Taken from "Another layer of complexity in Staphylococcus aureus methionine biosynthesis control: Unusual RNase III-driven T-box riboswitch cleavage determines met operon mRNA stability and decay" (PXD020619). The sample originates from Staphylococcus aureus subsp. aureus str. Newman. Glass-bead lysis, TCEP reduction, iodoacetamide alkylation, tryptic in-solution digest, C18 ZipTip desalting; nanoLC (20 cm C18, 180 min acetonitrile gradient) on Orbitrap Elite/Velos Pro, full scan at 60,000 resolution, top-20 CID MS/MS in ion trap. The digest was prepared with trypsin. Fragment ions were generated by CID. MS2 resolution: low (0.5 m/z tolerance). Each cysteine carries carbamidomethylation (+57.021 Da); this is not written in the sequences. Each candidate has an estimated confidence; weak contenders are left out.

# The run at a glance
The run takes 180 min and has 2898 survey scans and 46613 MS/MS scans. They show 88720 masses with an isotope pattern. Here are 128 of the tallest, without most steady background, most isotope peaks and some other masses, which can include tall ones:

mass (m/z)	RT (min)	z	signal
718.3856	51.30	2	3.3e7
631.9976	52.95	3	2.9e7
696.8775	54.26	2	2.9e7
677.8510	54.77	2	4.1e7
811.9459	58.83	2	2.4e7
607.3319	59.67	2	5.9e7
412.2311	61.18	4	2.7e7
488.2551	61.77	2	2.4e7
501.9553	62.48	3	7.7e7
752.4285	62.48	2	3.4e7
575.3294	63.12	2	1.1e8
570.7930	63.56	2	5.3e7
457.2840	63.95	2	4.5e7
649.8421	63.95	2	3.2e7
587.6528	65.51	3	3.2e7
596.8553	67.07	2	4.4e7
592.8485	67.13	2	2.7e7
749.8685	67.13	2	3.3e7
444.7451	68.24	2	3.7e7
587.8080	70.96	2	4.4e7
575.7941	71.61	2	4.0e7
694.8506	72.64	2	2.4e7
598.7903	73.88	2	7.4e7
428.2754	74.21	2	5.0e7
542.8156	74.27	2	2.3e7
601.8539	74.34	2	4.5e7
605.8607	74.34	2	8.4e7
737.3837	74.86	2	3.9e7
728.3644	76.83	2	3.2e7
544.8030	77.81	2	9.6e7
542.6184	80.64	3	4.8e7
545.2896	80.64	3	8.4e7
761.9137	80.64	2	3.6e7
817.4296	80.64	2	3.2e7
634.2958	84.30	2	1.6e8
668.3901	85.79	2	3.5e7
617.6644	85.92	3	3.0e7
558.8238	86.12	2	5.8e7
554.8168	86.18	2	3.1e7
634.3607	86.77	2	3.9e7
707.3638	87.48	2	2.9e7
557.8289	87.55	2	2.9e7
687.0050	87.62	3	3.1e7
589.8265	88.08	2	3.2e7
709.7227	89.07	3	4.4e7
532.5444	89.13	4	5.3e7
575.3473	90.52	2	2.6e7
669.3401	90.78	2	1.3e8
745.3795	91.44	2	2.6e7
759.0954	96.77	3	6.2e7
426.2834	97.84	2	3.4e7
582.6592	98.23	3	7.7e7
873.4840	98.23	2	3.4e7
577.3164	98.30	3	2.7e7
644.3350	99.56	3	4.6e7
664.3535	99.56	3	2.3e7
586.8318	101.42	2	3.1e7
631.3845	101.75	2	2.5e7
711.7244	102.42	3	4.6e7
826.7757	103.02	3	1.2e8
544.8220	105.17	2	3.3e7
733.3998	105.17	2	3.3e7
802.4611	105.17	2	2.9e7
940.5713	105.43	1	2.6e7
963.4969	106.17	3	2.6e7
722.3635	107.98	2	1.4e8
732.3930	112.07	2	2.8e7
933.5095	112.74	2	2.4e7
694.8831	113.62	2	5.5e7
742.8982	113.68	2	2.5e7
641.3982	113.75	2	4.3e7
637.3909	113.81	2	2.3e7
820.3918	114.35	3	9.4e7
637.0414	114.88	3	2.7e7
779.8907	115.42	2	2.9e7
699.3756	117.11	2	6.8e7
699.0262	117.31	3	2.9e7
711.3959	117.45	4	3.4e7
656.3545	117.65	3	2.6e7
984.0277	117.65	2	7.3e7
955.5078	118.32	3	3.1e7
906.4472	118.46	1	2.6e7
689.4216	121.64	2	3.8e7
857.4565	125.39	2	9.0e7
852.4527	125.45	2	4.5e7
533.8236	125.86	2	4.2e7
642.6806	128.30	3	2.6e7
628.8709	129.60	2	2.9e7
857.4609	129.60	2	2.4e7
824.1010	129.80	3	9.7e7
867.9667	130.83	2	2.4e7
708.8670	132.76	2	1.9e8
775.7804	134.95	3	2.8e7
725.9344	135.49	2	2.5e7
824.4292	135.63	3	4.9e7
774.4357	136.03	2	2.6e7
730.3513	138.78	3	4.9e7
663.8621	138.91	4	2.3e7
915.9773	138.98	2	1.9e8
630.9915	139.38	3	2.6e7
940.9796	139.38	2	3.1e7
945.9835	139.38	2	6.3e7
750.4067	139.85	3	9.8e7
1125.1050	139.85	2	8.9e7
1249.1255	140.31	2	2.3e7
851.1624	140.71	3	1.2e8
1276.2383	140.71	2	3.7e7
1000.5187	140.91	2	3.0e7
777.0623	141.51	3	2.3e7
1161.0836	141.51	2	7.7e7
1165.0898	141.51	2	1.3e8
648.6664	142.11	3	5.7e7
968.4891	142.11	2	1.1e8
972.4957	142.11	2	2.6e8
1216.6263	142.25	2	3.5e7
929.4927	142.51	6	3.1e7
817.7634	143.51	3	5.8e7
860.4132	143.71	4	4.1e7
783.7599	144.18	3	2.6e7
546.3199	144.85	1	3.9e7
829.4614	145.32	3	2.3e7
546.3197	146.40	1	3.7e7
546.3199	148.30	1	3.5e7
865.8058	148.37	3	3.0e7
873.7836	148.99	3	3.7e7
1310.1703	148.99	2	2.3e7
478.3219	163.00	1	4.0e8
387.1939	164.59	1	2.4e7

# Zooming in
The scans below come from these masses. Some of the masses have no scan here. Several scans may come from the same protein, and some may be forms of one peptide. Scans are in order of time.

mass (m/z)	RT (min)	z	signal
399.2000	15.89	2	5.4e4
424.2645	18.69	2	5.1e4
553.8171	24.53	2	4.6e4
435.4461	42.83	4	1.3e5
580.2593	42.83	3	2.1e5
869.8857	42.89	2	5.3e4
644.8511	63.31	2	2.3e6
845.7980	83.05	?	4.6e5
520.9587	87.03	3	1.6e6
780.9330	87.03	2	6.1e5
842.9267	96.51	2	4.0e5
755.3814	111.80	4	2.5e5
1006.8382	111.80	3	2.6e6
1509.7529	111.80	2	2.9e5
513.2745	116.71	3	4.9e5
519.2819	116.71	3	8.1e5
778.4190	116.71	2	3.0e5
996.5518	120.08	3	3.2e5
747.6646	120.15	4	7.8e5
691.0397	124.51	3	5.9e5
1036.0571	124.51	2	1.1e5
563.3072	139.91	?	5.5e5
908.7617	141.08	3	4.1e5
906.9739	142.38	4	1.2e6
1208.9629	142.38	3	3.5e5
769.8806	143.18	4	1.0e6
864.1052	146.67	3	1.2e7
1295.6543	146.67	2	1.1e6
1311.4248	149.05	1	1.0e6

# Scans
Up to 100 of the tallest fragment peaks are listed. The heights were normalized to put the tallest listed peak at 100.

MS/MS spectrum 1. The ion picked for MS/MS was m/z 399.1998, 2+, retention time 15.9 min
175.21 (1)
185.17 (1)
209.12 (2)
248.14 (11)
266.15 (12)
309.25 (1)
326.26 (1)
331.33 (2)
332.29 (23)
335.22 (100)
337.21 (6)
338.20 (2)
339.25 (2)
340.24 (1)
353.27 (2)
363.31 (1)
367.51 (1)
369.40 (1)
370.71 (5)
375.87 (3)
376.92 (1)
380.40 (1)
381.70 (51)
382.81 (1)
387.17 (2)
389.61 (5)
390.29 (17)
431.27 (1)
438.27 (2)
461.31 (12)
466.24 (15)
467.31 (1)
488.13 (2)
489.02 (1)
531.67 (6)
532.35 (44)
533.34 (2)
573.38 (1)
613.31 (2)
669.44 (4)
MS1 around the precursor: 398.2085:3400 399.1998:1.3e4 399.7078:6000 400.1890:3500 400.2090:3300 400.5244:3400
Ion assignments: b3-H2O at 248.14, b3 at 266.15, y2 at 332.29, y5²⁺ at 335.22, b4 at 337.21, y6²⁺ at 370.71, prec-H2O²⁺ at 390.29, y3 at 461.31, b5 at 466.24, b5 M+1 at 467.31, y4 at 532.35, y4 M+1 at 533.34, y5 at 669.44
Possible sequences:
1. GAHAEFR[+10.0083] | 99%
Source protein: Bacterial non-heme ferritin (ftnA, Q99SZ3)

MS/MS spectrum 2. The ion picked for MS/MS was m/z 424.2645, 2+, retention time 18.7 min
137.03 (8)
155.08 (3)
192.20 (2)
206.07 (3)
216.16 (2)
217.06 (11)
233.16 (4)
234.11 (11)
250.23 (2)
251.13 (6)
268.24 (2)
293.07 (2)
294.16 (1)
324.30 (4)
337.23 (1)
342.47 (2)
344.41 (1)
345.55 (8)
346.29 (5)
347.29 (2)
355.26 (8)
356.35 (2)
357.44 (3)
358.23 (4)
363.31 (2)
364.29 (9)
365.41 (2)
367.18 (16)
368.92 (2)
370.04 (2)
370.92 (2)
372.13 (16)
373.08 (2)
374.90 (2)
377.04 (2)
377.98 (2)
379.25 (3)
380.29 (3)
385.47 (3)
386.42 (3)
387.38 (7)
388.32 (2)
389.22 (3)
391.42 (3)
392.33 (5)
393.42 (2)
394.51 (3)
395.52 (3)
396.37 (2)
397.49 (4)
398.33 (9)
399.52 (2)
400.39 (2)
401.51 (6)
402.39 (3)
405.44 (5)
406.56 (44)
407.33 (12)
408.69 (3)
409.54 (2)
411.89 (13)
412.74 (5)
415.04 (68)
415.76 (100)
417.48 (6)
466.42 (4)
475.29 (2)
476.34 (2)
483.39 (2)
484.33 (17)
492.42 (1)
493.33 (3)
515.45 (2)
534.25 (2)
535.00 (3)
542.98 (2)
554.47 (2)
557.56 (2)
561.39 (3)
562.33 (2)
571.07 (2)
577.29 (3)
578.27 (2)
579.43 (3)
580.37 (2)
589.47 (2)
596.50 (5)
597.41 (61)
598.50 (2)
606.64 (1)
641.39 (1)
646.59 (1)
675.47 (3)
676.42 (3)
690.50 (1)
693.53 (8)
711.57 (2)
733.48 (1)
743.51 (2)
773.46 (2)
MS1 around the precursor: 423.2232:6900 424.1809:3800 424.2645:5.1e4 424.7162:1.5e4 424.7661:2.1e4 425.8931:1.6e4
Ion assignments: y1 at 155.08, b2-H2O at 233.16, b2-NH3 at 234.11, b3-H2O at 346.29, y3 at 355.26, y3 M+1 at 356.35, b3 at 364.29, b3 M+1 at 365.41, y6²⁺ at 367.18, prec-H2O²⁺ at 415.04, b4-NH3 at 476.34, y4 at 484.33, b4 at 493.33, y5-H2O at 579.43, y5 at 597.41, y5 M+1 at 598.50, b6-H2O at 675.47, b6-NH3 at 676.42, b6 at 693.53
Possible sequences:
1. NK[+8.0142]IESLK[+8.0142] | 99%
Source protein: Acetyl-coenzyme A carboxylase carboxyl transferase subunit alpha (accA, A6QHN4)

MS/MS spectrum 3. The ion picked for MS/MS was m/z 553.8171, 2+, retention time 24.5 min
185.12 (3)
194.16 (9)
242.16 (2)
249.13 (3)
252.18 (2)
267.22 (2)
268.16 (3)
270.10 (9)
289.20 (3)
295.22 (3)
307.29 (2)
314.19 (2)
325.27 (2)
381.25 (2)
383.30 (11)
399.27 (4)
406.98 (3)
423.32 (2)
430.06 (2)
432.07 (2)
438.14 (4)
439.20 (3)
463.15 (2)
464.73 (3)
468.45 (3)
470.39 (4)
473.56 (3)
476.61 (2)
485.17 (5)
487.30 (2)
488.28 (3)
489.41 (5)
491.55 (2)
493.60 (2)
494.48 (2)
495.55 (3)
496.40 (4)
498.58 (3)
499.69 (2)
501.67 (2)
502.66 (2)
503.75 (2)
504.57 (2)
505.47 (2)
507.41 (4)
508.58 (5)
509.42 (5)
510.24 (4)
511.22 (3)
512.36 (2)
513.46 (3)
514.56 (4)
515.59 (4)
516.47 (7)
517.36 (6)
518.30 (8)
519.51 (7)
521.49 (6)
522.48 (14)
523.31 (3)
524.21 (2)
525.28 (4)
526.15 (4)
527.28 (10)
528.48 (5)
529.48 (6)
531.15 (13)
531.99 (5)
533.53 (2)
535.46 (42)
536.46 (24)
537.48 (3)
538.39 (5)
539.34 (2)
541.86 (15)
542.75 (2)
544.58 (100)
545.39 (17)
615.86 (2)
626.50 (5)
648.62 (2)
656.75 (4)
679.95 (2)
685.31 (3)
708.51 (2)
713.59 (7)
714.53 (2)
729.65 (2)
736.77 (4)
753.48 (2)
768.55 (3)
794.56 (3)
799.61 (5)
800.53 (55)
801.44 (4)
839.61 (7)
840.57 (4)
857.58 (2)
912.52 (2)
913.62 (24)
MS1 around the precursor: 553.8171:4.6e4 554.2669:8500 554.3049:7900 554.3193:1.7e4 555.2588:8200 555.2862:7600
Ion assignments: none
Possible sequences: unidentified

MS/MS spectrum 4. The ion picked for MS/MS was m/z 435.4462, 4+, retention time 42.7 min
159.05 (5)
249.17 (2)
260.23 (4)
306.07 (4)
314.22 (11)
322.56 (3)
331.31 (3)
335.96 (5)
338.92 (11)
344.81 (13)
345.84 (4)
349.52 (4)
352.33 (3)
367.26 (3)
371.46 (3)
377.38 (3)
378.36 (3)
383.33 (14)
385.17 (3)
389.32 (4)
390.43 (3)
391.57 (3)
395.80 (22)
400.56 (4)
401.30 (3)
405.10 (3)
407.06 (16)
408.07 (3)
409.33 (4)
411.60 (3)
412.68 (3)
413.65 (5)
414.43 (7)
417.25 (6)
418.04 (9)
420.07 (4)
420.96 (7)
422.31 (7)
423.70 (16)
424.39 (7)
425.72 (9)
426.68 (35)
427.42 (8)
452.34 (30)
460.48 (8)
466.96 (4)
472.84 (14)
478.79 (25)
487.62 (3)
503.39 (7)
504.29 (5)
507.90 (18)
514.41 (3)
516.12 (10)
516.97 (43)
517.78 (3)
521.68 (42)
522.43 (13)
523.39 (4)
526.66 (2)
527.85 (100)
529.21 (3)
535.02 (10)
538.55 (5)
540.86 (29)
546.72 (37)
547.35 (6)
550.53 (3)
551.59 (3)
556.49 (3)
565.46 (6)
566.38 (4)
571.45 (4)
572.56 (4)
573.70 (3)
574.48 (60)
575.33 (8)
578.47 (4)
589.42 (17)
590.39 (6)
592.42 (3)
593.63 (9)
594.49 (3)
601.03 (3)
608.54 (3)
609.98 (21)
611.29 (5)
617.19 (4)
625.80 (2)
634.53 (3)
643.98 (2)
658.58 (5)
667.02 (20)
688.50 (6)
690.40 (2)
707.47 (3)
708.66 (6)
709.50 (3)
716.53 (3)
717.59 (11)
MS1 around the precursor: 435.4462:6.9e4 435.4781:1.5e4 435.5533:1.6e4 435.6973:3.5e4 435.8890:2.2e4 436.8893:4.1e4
Ion assignments: b2 at 159.05, y2 at 314.22, y9³⁺ at 383.33, y6²⁺ at 395.80, b4 or y10³⁺ at 407.06, y7²⁺ at 452.34, y12³⁺ at 478.79, y8-H2O²⁺ at 507.90, y8²⁺ at 516.97, y13³⁺ at 527.85, y14³⁺ at 546.72, y9²⁺ at 574.48, y10²⁺ at 609.98, y11²⁺ at 667.02, y12²⁺ at 717.59
Possible sequences:
1. TGFTNADELSHHDER[+10.0083] | 99%
Source protein: Amidohydrolase family protein (NWMN_2479, A0A0H3KJ04)

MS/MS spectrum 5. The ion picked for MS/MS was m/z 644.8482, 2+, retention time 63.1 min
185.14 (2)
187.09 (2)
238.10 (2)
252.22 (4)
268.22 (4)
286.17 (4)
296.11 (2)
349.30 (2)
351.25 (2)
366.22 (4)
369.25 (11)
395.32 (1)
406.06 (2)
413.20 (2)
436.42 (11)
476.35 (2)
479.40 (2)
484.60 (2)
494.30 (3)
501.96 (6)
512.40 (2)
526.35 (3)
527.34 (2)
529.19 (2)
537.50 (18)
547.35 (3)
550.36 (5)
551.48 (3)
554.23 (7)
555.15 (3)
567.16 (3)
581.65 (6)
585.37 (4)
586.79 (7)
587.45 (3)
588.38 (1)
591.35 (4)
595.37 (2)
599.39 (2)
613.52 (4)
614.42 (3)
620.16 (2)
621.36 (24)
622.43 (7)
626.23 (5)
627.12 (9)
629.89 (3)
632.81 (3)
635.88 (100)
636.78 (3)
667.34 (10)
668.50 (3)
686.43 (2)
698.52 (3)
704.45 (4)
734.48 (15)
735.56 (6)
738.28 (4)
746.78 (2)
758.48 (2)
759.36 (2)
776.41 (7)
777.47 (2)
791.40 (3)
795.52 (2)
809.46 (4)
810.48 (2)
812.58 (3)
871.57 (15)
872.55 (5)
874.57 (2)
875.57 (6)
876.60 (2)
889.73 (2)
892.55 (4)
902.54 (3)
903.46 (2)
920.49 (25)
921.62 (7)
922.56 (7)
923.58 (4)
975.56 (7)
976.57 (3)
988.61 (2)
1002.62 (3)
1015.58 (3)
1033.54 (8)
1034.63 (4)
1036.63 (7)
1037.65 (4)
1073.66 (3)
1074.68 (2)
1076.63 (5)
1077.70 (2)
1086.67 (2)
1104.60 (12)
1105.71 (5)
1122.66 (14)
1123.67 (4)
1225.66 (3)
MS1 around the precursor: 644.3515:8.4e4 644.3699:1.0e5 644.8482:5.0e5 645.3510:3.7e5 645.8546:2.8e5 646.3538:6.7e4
Ion assignments: y1 at 185.14, a2 at 286.17, y3 at 369.25, y5 at 585.37, b4 at 591.35, prec-H2O²⁺ at 635.88, y6 at 698.52, b5 at 704.45, b6 at 791.40, y7-NH3 at 795.52, b7-H2O at 902.54, b7 at 920.49, b7 M+1 at 921.62, y8 at 975.56, y8 M+1 at 976.57, b8-H2O at 1015.58, b8 at 1033.54, b8 M+1 at 1034.63, a9 at 1076.63, b9-H2O at 1086.67, b9 at 1104.60, b9 M+1 at 1105.71, y9 at 1122.66, y9 M+1 at 1123.67
Possible sequences:
1. R[+10.0083]FYNLSEIAR[+10.0083] | 99%
Source protein: Bacterial non-heme ferritin (ftnA, Q99SZ3)

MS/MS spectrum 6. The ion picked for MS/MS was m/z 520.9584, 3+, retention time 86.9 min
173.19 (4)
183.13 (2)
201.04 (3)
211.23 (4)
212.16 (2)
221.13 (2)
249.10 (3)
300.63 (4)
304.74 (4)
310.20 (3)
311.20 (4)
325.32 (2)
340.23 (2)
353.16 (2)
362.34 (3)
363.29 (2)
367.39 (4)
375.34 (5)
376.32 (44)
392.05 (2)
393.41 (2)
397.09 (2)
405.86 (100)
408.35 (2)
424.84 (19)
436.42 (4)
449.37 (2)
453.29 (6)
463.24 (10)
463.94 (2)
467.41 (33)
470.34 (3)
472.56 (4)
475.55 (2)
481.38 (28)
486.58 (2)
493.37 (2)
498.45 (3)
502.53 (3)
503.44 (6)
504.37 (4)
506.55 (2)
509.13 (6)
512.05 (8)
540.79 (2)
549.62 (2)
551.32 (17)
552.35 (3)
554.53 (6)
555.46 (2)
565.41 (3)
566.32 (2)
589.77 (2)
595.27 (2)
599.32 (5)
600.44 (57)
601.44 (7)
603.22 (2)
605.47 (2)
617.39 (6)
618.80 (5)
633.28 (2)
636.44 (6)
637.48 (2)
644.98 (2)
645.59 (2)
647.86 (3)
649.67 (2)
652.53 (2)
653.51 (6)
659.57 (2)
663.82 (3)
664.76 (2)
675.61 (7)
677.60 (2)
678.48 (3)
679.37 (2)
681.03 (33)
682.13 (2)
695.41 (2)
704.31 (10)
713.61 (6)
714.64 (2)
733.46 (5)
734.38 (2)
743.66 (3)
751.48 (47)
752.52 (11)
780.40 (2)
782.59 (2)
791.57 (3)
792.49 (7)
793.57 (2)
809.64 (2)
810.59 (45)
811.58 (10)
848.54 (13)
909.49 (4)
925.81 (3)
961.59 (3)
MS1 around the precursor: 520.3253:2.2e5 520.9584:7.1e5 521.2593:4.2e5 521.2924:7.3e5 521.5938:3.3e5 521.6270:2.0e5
Ion assignments: a2 at 173.19, y3 at 325.32, b7²⁺ at 376.32, y7²⁺ at 405.86, b8²⁺ at 424.84, y4 at 453.29, y8²⁺ at 463.24, b9²⁺ at 481.38, y5 at 600.44, y5 M+1 at 601.44, b6 at 636.44, b6 M+1 at 637.48, y12²⁺ at 681.03, b13²⁺ at 704.31, y6 at 713.61, y6 M+1 at 714.64, b7 at 751.48, b7 M+1 at 752.52, y7 at 810.59, y7 M+1 at 811.58, b8 at 848.54, b9 at 961.59
Possible sequences:
1. SLAHNIDPIFQIGK[+8.0142] | 99%
Source protein: Uncharacterized protein (NWMN_1497, A0A0H3K8F9)

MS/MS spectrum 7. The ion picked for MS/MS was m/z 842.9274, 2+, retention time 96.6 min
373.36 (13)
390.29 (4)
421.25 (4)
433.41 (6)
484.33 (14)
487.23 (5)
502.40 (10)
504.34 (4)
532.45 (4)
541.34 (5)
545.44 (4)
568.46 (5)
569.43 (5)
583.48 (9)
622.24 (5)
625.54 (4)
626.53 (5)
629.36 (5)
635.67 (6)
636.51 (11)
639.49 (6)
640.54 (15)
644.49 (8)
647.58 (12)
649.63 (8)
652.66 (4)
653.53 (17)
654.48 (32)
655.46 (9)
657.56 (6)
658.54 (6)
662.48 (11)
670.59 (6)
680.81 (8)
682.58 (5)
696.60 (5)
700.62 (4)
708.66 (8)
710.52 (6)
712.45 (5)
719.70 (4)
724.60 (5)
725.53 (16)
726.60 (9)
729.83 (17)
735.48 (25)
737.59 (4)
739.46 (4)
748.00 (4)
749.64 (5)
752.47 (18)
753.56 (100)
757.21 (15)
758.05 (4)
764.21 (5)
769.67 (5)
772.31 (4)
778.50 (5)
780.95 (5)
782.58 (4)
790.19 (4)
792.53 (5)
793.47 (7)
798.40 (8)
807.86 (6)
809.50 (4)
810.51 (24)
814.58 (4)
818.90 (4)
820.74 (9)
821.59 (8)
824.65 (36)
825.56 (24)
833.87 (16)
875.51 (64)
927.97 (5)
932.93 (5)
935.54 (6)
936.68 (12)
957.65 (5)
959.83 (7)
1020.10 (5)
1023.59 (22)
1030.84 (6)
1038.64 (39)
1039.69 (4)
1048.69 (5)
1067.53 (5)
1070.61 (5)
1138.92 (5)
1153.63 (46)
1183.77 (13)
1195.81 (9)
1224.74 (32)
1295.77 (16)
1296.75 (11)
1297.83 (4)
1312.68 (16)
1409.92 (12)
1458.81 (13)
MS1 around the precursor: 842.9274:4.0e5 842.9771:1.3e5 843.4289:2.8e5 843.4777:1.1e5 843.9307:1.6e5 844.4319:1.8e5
Ion assignments: y3 at 373.36, b3 at 390.29, a4 at 433.41, y4-H2O at 484.33, y4 at 502.40, a5 at 504.34, b5 at 532.45, b6-H2O at 629.36, b6 at 647.58, y6 at 778.50, b7-H2O at 792.53, b7 at 810.51, prec-H2O²⁺ at 833.87, y7 at 875.51, y8 at 1038.64, y8 M+1 at 1039.69, b9 at 1070.61, y9 at 1153.63, b10 at 1183.77, y10 at 1224.74, y11 at 1295.77, y11 M+1 at 1296.75, b11 at 1312.68, b12 at 1409.92, y12 at 1458.81
Possible sequences:
1. ILYAADYPYIEPEK | 99%
Source protein: Amidohydrolase family protein (NWMN_2479, A0A0H3KJ04)

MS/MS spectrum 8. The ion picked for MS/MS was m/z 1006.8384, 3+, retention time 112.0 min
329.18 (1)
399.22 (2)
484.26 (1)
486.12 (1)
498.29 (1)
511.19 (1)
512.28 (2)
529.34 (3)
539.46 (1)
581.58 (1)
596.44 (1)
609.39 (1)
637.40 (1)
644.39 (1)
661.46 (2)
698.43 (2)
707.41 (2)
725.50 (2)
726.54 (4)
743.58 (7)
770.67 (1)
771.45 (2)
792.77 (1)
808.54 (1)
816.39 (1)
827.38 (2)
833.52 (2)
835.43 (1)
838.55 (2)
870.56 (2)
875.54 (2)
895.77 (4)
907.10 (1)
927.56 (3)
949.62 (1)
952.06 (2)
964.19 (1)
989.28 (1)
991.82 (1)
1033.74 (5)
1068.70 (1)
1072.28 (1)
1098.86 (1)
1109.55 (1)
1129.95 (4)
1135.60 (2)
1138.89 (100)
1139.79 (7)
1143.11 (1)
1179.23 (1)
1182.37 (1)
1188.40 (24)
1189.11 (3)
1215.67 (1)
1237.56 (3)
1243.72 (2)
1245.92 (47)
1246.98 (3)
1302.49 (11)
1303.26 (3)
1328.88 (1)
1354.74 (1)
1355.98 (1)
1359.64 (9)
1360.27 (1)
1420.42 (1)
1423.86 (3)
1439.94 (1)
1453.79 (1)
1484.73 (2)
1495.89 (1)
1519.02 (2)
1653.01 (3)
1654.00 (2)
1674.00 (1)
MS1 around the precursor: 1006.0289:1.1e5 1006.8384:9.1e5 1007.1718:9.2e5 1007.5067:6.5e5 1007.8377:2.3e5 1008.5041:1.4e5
Ion assignments: b5 at 529.34, b7-NH3 at 726.54, b7 at 743.58, y15²⁺ at 895.77, y16²⁺ at 952.06, y17²⁺ at 1033.74, y19²⁺ at 1138.89, y20²⁺ at 1188.40, y21²⁺ at 1245.92, y22²⁺ at 1302.49, y23²⁺ at 1359.64, y12 at 1484.73, y14 at 1653.01, y14 M+1 at 1654.00
Possible sequences:
1. TAENLDVPIYLHPAPVNSDIYQSYYK[+8.0142] | 90%
Source protein: Amidohydrolase family protein (NWMN_2479, A0A0H3KJ04)

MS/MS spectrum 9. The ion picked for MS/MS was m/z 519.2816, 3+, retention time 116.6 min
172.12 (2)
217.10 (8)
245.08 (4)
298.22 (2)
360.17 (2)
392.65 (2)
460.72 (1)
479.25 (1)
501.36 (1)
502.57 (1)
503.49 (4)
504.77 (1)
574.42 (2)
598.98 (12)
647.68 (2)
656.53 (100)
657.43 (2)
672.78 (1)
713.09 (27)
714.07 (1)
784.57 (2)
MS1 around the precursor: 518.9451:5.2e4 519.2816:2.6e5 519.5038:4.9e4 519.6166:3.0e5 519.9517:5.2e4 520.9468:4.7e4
Ion assignments: a2 at 217.10, b2 at 245.08, b3 at 360.17, y9²⁺ at 598.98, y10²⁺ at 656.53, y11²⁺ at 713.09, y6 at 784.57
Possible sequences:
1. MLDFEK[+8.0142]PLFEIR[+10.0083] | 99%
Source protein: Acetyl-coenzyme A carboxylase carboxyl transferase subunit alpha (accA, A6QHN4)

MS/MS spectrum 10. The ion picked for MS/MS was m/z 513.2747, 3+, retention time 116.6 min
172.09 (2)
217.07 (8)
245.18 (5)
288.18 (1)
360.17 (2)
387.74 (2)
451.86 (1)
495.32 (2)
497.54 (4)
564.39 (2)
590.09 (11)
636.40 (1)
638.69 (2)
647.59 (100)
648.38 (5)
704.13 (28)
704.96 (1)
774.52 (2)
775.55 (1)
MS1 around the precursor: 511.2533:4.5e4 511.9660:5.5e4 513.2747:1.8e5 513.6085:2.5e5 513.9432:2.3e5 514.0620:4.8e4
Compared with scan 9, the neutral mass is about 18.02 Da lighter. The peaks in common include scan 9's b2 and b3. Shifted by that mass, divided by the ion's charge: that scan's y9²⁺ to 590.09, y10²⁺ to 647.59, y11²⁺ to 704.13.
Ion assignments: a2 at 217.07, b2 at 245.18, b3 at 360.17, y4 at 564.39, y9²⁺ at 590.09, y10²⁺ at 647.59, y11²⁺ at 704.13, y6 at 774.52, y6 M+1 at 775.55
Possible sequences:
1. MLDFEKPLFEIR | 99%
Source protein: Acetyl-coenzyme A carboxylase carboxyl transferase subunit alpha (accA, A6QHN4)

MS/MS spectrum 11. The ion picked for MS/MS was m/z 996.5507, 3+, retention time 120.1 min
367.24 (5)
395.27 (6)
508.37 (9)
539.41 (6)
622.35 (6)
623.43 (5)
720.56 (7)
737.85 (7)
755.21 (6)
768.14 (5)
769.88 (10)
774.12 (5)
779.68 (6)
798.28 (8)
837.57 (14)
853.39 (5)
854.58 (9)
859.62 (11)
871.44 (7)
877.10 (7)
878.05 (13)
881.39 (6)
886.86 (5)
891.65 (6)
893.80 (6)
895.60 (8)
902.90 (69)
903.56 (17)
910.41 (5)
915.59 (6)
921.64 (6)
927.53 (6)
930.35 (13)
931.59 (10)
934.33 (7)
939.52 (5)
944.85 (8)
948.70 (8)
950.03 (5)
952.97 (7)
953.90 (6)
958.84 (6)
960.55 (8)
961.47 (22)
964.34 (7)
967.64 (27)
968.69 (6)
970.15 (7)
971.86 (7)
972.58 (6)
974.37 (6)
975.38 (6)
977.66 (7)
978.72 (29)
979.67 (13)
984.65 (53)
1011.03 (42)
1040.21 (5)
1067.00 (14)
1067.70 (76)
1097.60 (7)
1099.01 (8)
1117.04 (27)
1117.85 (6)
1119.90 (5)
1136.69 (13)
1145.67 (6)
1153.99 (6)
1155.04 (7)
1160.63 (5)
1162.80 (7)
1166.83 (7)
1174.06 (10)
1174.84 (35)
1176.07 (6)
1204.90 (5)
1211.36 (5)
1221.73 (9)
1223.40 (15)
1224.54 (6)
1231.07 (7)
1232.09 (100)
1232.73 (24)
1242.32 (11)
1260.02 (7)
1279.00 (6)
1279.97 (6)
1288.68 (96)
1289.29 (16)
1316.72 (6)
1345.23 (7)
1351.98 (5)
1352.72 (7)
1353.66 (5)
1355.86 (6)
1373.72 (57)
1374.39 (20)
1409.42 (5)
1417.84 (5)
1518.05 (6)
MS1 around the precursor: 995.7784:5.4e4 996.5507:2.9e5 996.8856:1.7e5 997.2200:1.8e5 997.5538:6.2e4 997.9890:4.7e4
Ion assignments: b4-NH3 at 395.27, b5-NH3 at 508.37, b6-H2O at 622.35, y14²⁺ at 769.88, b8-NH3 at 837.57, y16²⁺ or b8 at 854.58, y24³⁺ at 859.62, y17²⁺ at 902.90, b9 or y18²⁺ at 967.64, y19²⁺ at 1011.03, y20²⁺ at 1067.70, y21²⁺ at 1117.04, y10 at 1136.69, y22²⁺ at 1174.84, y23-H2O²⁺ at 1223.40, y23²⁺ at 1232.09, y24²⁺ at 1288.68, y25²⁺ at 1345.23, y26²⁺ at 1373.72
Possible sequences:
1. QLGIIDDVISEPLGGAHK[+8.0142]DIEQQALAIK[+8.0142] | 99%
Source protein: Acetyl-coenzyme A carboxylase carboxyl transferase subunit alpha (accA, A6QHN4)

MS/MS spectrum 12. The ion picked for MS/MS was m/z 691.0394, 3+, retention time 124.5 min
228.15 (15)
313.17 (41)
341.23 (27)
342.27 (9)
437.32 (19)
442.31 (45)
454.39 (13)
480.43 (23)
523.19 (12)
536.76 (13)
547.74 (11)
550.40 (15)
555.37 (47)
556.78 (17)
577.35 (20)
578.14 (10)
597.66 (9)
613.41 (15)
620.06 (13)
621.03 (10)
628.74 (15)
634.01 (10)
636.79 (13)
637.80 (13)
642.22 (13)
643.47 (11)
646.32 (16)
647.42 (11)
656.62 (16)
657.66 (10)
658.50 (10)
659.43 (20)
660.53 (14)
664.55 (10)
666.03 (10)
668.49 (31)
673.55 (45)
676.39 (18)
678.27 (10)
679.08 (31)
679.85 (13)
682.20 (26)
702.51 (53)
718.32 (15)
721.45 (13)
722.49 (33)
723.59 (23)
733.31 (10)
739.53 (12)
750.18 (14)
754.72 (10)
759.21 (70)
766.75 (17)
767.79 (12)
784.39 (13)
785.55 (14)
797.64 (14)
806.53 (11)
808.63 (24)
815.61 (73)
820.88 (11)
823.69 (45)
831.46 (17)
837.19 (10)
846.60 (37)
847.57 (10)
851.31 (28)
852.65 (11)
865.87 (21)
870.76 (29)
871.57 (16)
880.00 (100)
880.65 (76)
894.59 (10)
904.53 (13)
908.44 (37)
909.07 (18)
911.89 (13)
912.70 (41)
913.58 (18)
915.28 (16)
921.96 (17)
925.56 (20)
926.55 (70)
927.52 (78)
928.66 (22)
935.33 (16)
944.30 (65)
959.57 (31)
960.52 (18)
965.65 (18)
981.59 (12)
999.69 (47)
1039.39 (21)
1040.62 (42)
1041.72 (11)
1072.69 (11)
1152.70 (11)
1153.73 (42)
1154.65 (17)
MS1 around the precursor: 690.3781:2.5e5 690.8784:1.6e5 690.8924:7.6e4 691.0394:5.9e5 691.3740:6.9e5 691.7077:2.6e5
Ion assignments: b2 at 228.15, y3 at 313.17, y4 at 442.31, b9²⁺ at 480.43, y5 at 555.37, y10²⁺ at 556.78, y11²⁺ at 613.41, y6 at 668.49, b13²⁺ at 702.51, b14²⁺ at 759.21, y7 at 797.64, b15²⁺ at 815.61, b8 at 846.60, b8 M+1 at 847.57, b16²⁺ at 880.00, b17²⁺ at 908.44, y8 at 912.70, y8 M+1 at 913.58, b18²⁺ at 944.30, b9 at 959.57, b9 M+1 at 960.52, y9 at 999.69, b10 at 1072.69
Possible sequences:
1. LNHPEALALISDELLEGAR[+10.0083] | 99%
Source protein: Urease subunit gamma (ureA, A6QJC8)

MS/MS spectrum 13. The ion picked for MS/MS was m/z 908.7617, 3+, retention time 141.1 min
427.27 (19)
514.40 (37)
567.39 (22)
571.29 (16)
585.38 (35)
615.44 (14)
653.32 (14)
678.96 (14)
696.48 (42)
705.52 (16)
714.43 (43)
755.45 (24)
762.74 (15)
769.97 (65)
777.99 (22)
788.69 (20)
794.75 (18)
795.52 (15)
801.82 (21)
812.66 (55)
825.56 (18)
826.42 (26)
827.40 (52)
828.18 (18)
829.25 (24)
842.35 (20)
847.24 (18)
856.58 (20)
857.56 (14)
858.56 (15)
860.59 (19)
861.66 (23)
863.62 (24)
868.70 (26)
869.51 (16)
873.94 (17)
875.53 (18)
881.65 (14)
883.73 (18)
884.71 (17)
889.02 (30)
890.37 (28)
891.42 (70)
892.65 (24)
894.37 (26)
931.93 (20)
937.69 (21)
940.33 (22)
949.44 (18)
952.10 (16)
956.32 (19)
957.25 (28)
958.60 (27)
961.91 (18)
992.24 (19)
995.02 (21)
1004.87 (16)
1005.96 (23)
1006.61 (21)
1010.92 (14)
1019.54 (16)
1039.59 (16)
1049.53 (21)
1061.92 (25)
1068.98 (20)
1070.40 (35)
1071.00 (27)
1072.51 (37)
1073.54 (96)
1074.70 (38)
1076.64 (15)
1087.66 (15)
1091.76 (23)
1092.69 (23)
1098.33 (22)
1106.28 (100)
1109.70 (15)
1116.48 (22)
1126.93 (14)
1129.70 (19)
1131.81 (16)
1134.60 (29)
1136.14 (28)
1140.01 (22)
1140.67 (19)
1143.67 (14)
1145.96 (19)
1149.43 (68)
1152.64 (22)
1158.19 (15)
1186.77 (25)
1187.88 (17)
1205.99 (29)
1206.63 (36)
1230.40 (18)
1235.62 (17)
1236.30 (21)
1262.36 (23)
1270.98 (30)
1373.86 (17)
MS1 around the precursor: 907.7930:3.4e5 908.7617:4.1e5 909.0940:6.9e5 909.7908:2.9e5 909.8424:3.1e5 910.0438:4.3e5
Ion assignments: y3 at 427.27, y4 at 514.40, y5-H2O at 567.39, y5 at 585.38, b12²⁺ at 705.52, y6 at 714.43, b13²⁺ at 769.97, b14²⁺ at 826.42, y7 at 827.40, b16²⁺ at 949.44, y8 at 958.60, b17²⁺ at 1005.96, b9 at 1039.59, b18²⁺ at 1070.40, y9 at 1073.54, y9 M+1 at 1074.70, b19²⁺ at 1106.28, b10-H2O at 1134.60, b20²⁺ at 1149.43, b10 at 1152.64, y10 at 1186.77, y10 M+1 at 1187.88
Possible sequences:
1. ESQDK[+8.0142]NDVDLQEEIDMLEASLER[+10.0083] | 99%
Source protein: Acetyl-coenzyme A carboxylase carboxyl transferase subunit alpha (accA, A6QHN4)

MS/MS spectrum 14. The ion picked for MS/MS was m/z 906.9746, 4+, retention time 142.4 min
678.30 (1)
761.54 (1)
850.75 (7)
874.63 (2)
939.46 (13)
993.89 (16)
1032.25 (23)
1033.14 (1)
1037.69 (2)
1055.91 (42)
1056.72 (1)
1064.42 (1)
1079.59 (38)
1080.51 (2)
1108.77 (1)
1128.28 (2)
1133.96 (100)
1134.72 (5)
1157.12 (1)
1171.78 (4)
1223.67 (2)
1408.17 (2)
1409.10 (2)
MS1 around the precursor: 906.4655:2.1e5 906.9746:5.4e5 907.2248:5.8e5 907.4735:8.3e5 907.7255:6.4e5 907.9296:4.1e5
Ion assignments: y24³⁺ at 939.46, y25³⁺ at 993.89, y26³⁺ at 1032.25, y27³⁺ at 1055.91, y28³⁺ at 1079.59, y29³⁺ at 1133.96
Possible sequences:
1. ILYAADYPYIEPEK[+8.0142]LGVFLDELGLTDEEK[+8.0142]EK[+8.0142] | 90%
Source protein: Amidohydrolase family protein (NWMN_2479, A0A0H3KJ04)

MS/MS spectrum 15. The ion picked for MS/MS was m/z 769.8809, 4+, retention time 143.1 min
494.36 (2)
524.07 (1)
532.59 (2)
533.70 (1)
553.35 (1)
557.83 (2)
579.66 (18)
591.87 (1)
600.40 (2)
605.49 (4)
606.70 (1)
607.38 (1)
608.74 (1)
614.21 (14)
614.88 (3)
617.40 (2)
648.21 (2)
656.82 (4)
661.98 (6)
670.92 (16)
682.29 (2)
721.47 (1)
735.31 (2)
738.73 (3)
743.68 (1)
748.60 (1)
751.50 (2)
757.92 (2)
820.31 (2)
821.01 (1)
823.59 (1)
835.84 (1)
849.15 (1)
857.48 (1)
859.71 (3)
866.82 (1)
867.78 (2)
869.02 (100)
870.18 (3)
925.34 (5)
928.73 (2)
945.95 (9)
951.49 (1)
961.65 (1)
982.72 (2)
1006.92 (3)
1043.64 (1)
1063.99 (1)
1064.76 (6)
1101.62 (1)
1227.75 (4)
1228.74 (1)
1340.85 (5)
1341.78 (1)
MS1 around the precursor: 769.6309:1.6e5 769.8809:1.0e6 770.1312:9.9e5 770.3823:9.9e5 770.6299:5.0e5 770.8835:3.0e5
Ion assignments: y14³⁺ at 579.66, b10²⁺ at 614.21, b11²⁺ at 670.92, y14²⁺ at 869.02, y23³⁺ at 945.95, b10 at 1227.75, b10 M+1 at 1228.74, b11 at 1340.85, b11 M+1 at 1341.78
Possible sequences:
1. LQER[+10.0083]PTTLDYIPYIFDSFMELHGDR[+10.0083] | 99%
Source protein: Acetyl-coenzyme A carboxylase carboxyl transferase subunit alpha (accA, A6QHN4)

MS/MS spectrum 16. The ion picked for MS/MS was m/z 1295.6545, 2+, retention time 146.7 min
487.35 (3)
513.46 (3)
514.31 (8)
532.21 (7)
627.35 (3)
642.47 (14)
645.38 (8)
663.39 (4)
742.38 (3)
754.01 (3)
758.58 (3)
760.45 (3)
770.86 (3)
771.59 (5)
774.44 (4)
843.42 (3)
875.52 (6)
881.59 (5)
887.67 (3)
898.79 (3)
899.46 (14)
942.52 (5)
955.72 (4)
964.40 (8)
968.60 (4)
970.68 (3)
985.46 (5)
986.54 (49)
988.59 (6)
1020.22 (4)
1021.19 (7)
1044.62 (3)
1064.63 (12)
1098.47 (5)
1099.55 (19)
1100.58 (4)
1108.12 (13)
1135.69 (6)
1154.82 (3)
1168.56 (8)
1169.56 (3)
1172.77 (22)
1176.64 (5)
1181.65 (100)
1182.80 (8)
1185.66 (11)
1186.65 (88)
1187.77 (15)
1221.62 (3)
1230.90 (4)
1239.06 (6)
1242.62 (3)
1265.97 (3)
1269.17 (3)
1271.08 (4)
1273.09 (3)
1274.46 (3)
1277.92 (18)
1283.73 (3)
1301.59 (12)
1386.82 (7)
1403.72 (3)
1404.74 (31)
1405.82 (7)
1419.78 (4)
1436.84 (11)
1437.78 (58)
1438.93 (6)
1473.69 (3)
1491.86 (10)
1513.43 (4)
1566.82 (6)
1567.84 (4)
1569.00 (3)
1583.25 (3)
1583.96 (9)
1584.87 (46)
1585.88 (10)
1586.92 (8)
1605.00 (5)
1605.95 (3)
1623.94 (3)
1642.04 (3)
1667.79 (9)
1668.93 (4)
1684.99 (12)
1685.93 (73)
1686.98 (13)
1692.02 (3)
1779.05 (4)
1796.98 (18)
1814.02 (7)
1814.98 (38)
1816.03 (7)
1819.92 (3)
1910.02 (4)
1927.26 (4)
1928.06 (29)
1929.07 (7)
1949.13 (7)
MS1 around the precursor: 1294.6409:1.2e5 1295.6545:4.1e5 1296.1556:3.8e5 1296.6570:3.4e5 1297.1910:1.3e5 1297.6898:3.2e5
Ion assignments: y4 at 514.31, b5-H2O at 532.21, y5 at 642.47, b6-H2O at 645.38, b6 at 663.39, b7-H2O at 758.58, y6 at 771.59, y7-H2O at 881.59, y7 at 899.46, y16²⁺ at 964.40, y8-H2O at 968.60, y8 at 986.54, b9-H2O at 988.59, y17²⁺ at 1021.19, y18²⁺ at 1064.63, y9 at 1099.55, y9 M+1 at 1100.58, y19²⁺ at 1108.12, b10-H2O at 1135.69, y10-H2O at 1168.56, y20-H2O²⁺ at 1172.77, y20²⁺ at 1181.65, y10 at 1186.65, y10 M+1 at 1187.77, y11-H2O at 1283.73, y11 at 1301.59, b12-H2O at 1386.82, b12 at 1404.74, b12 M+1 at 1405.82, y12-H2O at 1419.78, y12 at 1437.78, y12 M+1 at 1438.93, b13 at 1491.86, y13-H2O at 1566.82, y13 at 1584.87, y13 M+1 at 1585.88, b14 at 1605.00, b14 M+1 at 1605.95, y14 at 1685.93, y14 M+1 at 1686.98, b15 at 1692.02, y15-H2O at 1796.98, y15 at 1814.98, y15 M+1 at 1816.03, b16 at 1819.92, y16-H2O at 1910.02, y16 at 1928.06, y16 M+1 at 1929.07, b17 at 1949.13
Possible sequences:
1. IDFSSILETFK[+8.0142]DSLSQEQEVTR[+10.0083] | 99%
Source protein: Bacterial non-heme ferritin (ftnA, Q99SZ3)

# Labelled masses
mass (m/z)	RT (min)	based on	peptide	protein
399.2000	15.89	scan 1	GAHAEFR[+10.0083]	ftnA
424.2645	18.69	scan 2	NK[+8.0142]IESLK[+8.0142]	accA
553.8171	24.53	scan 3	no label	-
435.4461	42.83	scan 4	TGFTNADELSHHDER[+10.0083]	Amidohydrolase family protein (A0A0H3KJ04)
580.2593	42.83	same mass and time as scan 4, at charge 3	TGFTNADELSHHDER[+10.0083]	Amidohydrolase family protein (A0A0H3KJ04)
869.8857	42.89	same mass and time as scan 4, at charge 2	TGFTNADELSHHDER[+10.0083]	Amidohydrolase family protein (A0A0H3KJ04)
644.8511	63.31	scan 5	R[+10.0083]FYNLSEIAR[+10.0083]	ftnA
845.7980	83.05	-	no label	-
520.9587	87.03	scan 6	SLAHNIDPIFQIGK[+8.0142]	Uncharacterized protein (A0A0H3K8F9)
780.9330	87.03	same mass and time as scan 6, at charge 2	SLAHNIDPIFQIGK[+8.0142]	Uncharacterized protein (A0A0H3K8F9)
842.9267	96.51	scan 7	ILYAADYPYIEPEK	Amidohydrolase family protein (A0A0H3KJ04)
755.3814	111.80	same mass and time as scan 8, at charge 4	TAENLDVPIYLHPAPVNSDIYQSYYK[+8.0142]	Amidohydrolase family protein (A0A0H3KJ04)
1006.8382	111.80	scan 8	TAENLDVPIYLHPAPVNSDIYQSYYK[+8.0142]	Amidohydrolase family protein (A0A0H3KJ04)
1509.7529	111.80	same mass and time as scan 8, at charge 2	TAENLDVPIYLHPAPVNSDIYQSYYK[+8.0142]	Amidohydrolase family protein (A0A0H3KJ04)
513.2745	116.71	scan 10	MLDFEKPLFEIR	accA
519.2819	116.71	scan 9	MLDFEK[+8.0142]PLFEIR[+10.0083]	accA
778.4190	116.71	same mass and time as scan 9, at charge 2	MLDFEK[+8.0142]PLFEIR[+10.0083]	accA
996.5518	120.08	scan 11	QLGIIDDVISEPLGGAHK[+8.0142]DIEQQALAIK[+8.0142]	accA
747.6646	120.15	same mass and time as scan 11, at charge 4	QLGIIDDVISEPLGGAHK[+8.0142]DIEQQALAIK[+8.0142]	accA
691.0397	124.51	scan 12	LNHPEALALISDELLEGAR[+10.0083]	ureA
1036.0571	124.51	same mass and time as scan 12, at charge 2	LNHPEALALISDELLEGAR[+10.0083]	ureA
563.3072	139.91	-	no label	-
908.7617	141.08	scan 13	ESQDK[+8.0142]NDVDLQEEIDMLEASLER[+10.0083]	accA
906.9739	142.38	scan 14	ILYAADYPYIEPEK[+8.0142]LGVFLDELGLTDEEK[+8.0142]EK[+8.0142]	Amidohydrolase family protein (A0A0H3KJ04)
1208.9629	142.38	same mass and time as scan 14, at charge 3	ILYAADYPYIEPEK[+8.0142]LGVFLDELGLTDEEK[+8.0142]EK[+8.0142]	Amidohydrolase family protein (A0A0H3KJ04)
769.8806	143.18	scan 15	LQER[+10.0083]PTTLDYIPYIFDSFMELHGDR[+10.0083]	accA
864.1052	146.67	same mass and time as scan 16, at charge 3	IDFSSILETFK[+8.0142]DSLSQEQEVTR[+10.0083]	ftnA
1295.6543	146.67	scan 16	IDFSSILETFK[+8.0142]DSLSQEQEVTR[+10.0083]	ftnA
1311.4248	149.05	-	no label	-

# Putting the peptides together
- Scans 1, 5 and 16: 3 peptides of Bacterial non-heme ferritin (ftnA, Q99SZ3). These scans cover residues 65-71 and 78-109 of its 166 residues.
- Scans 2, 9, 10, 11, 13 and 15: 5 peptides of Acetyl-coenzyme A carboxylase carboxyl transferase subunit alpha (accA, A6QHN4). These scans cover residues 1-42, 62-86 and 253-280 of its 314 residues.
- Scans 4, 7, 8 and 14: 4 peptides of Amidohydrolase family protein (NWMN_2479, A0A0H3KJ04). These scans cover residues 43-57, 160-185 and 290-320 of its 336 residues.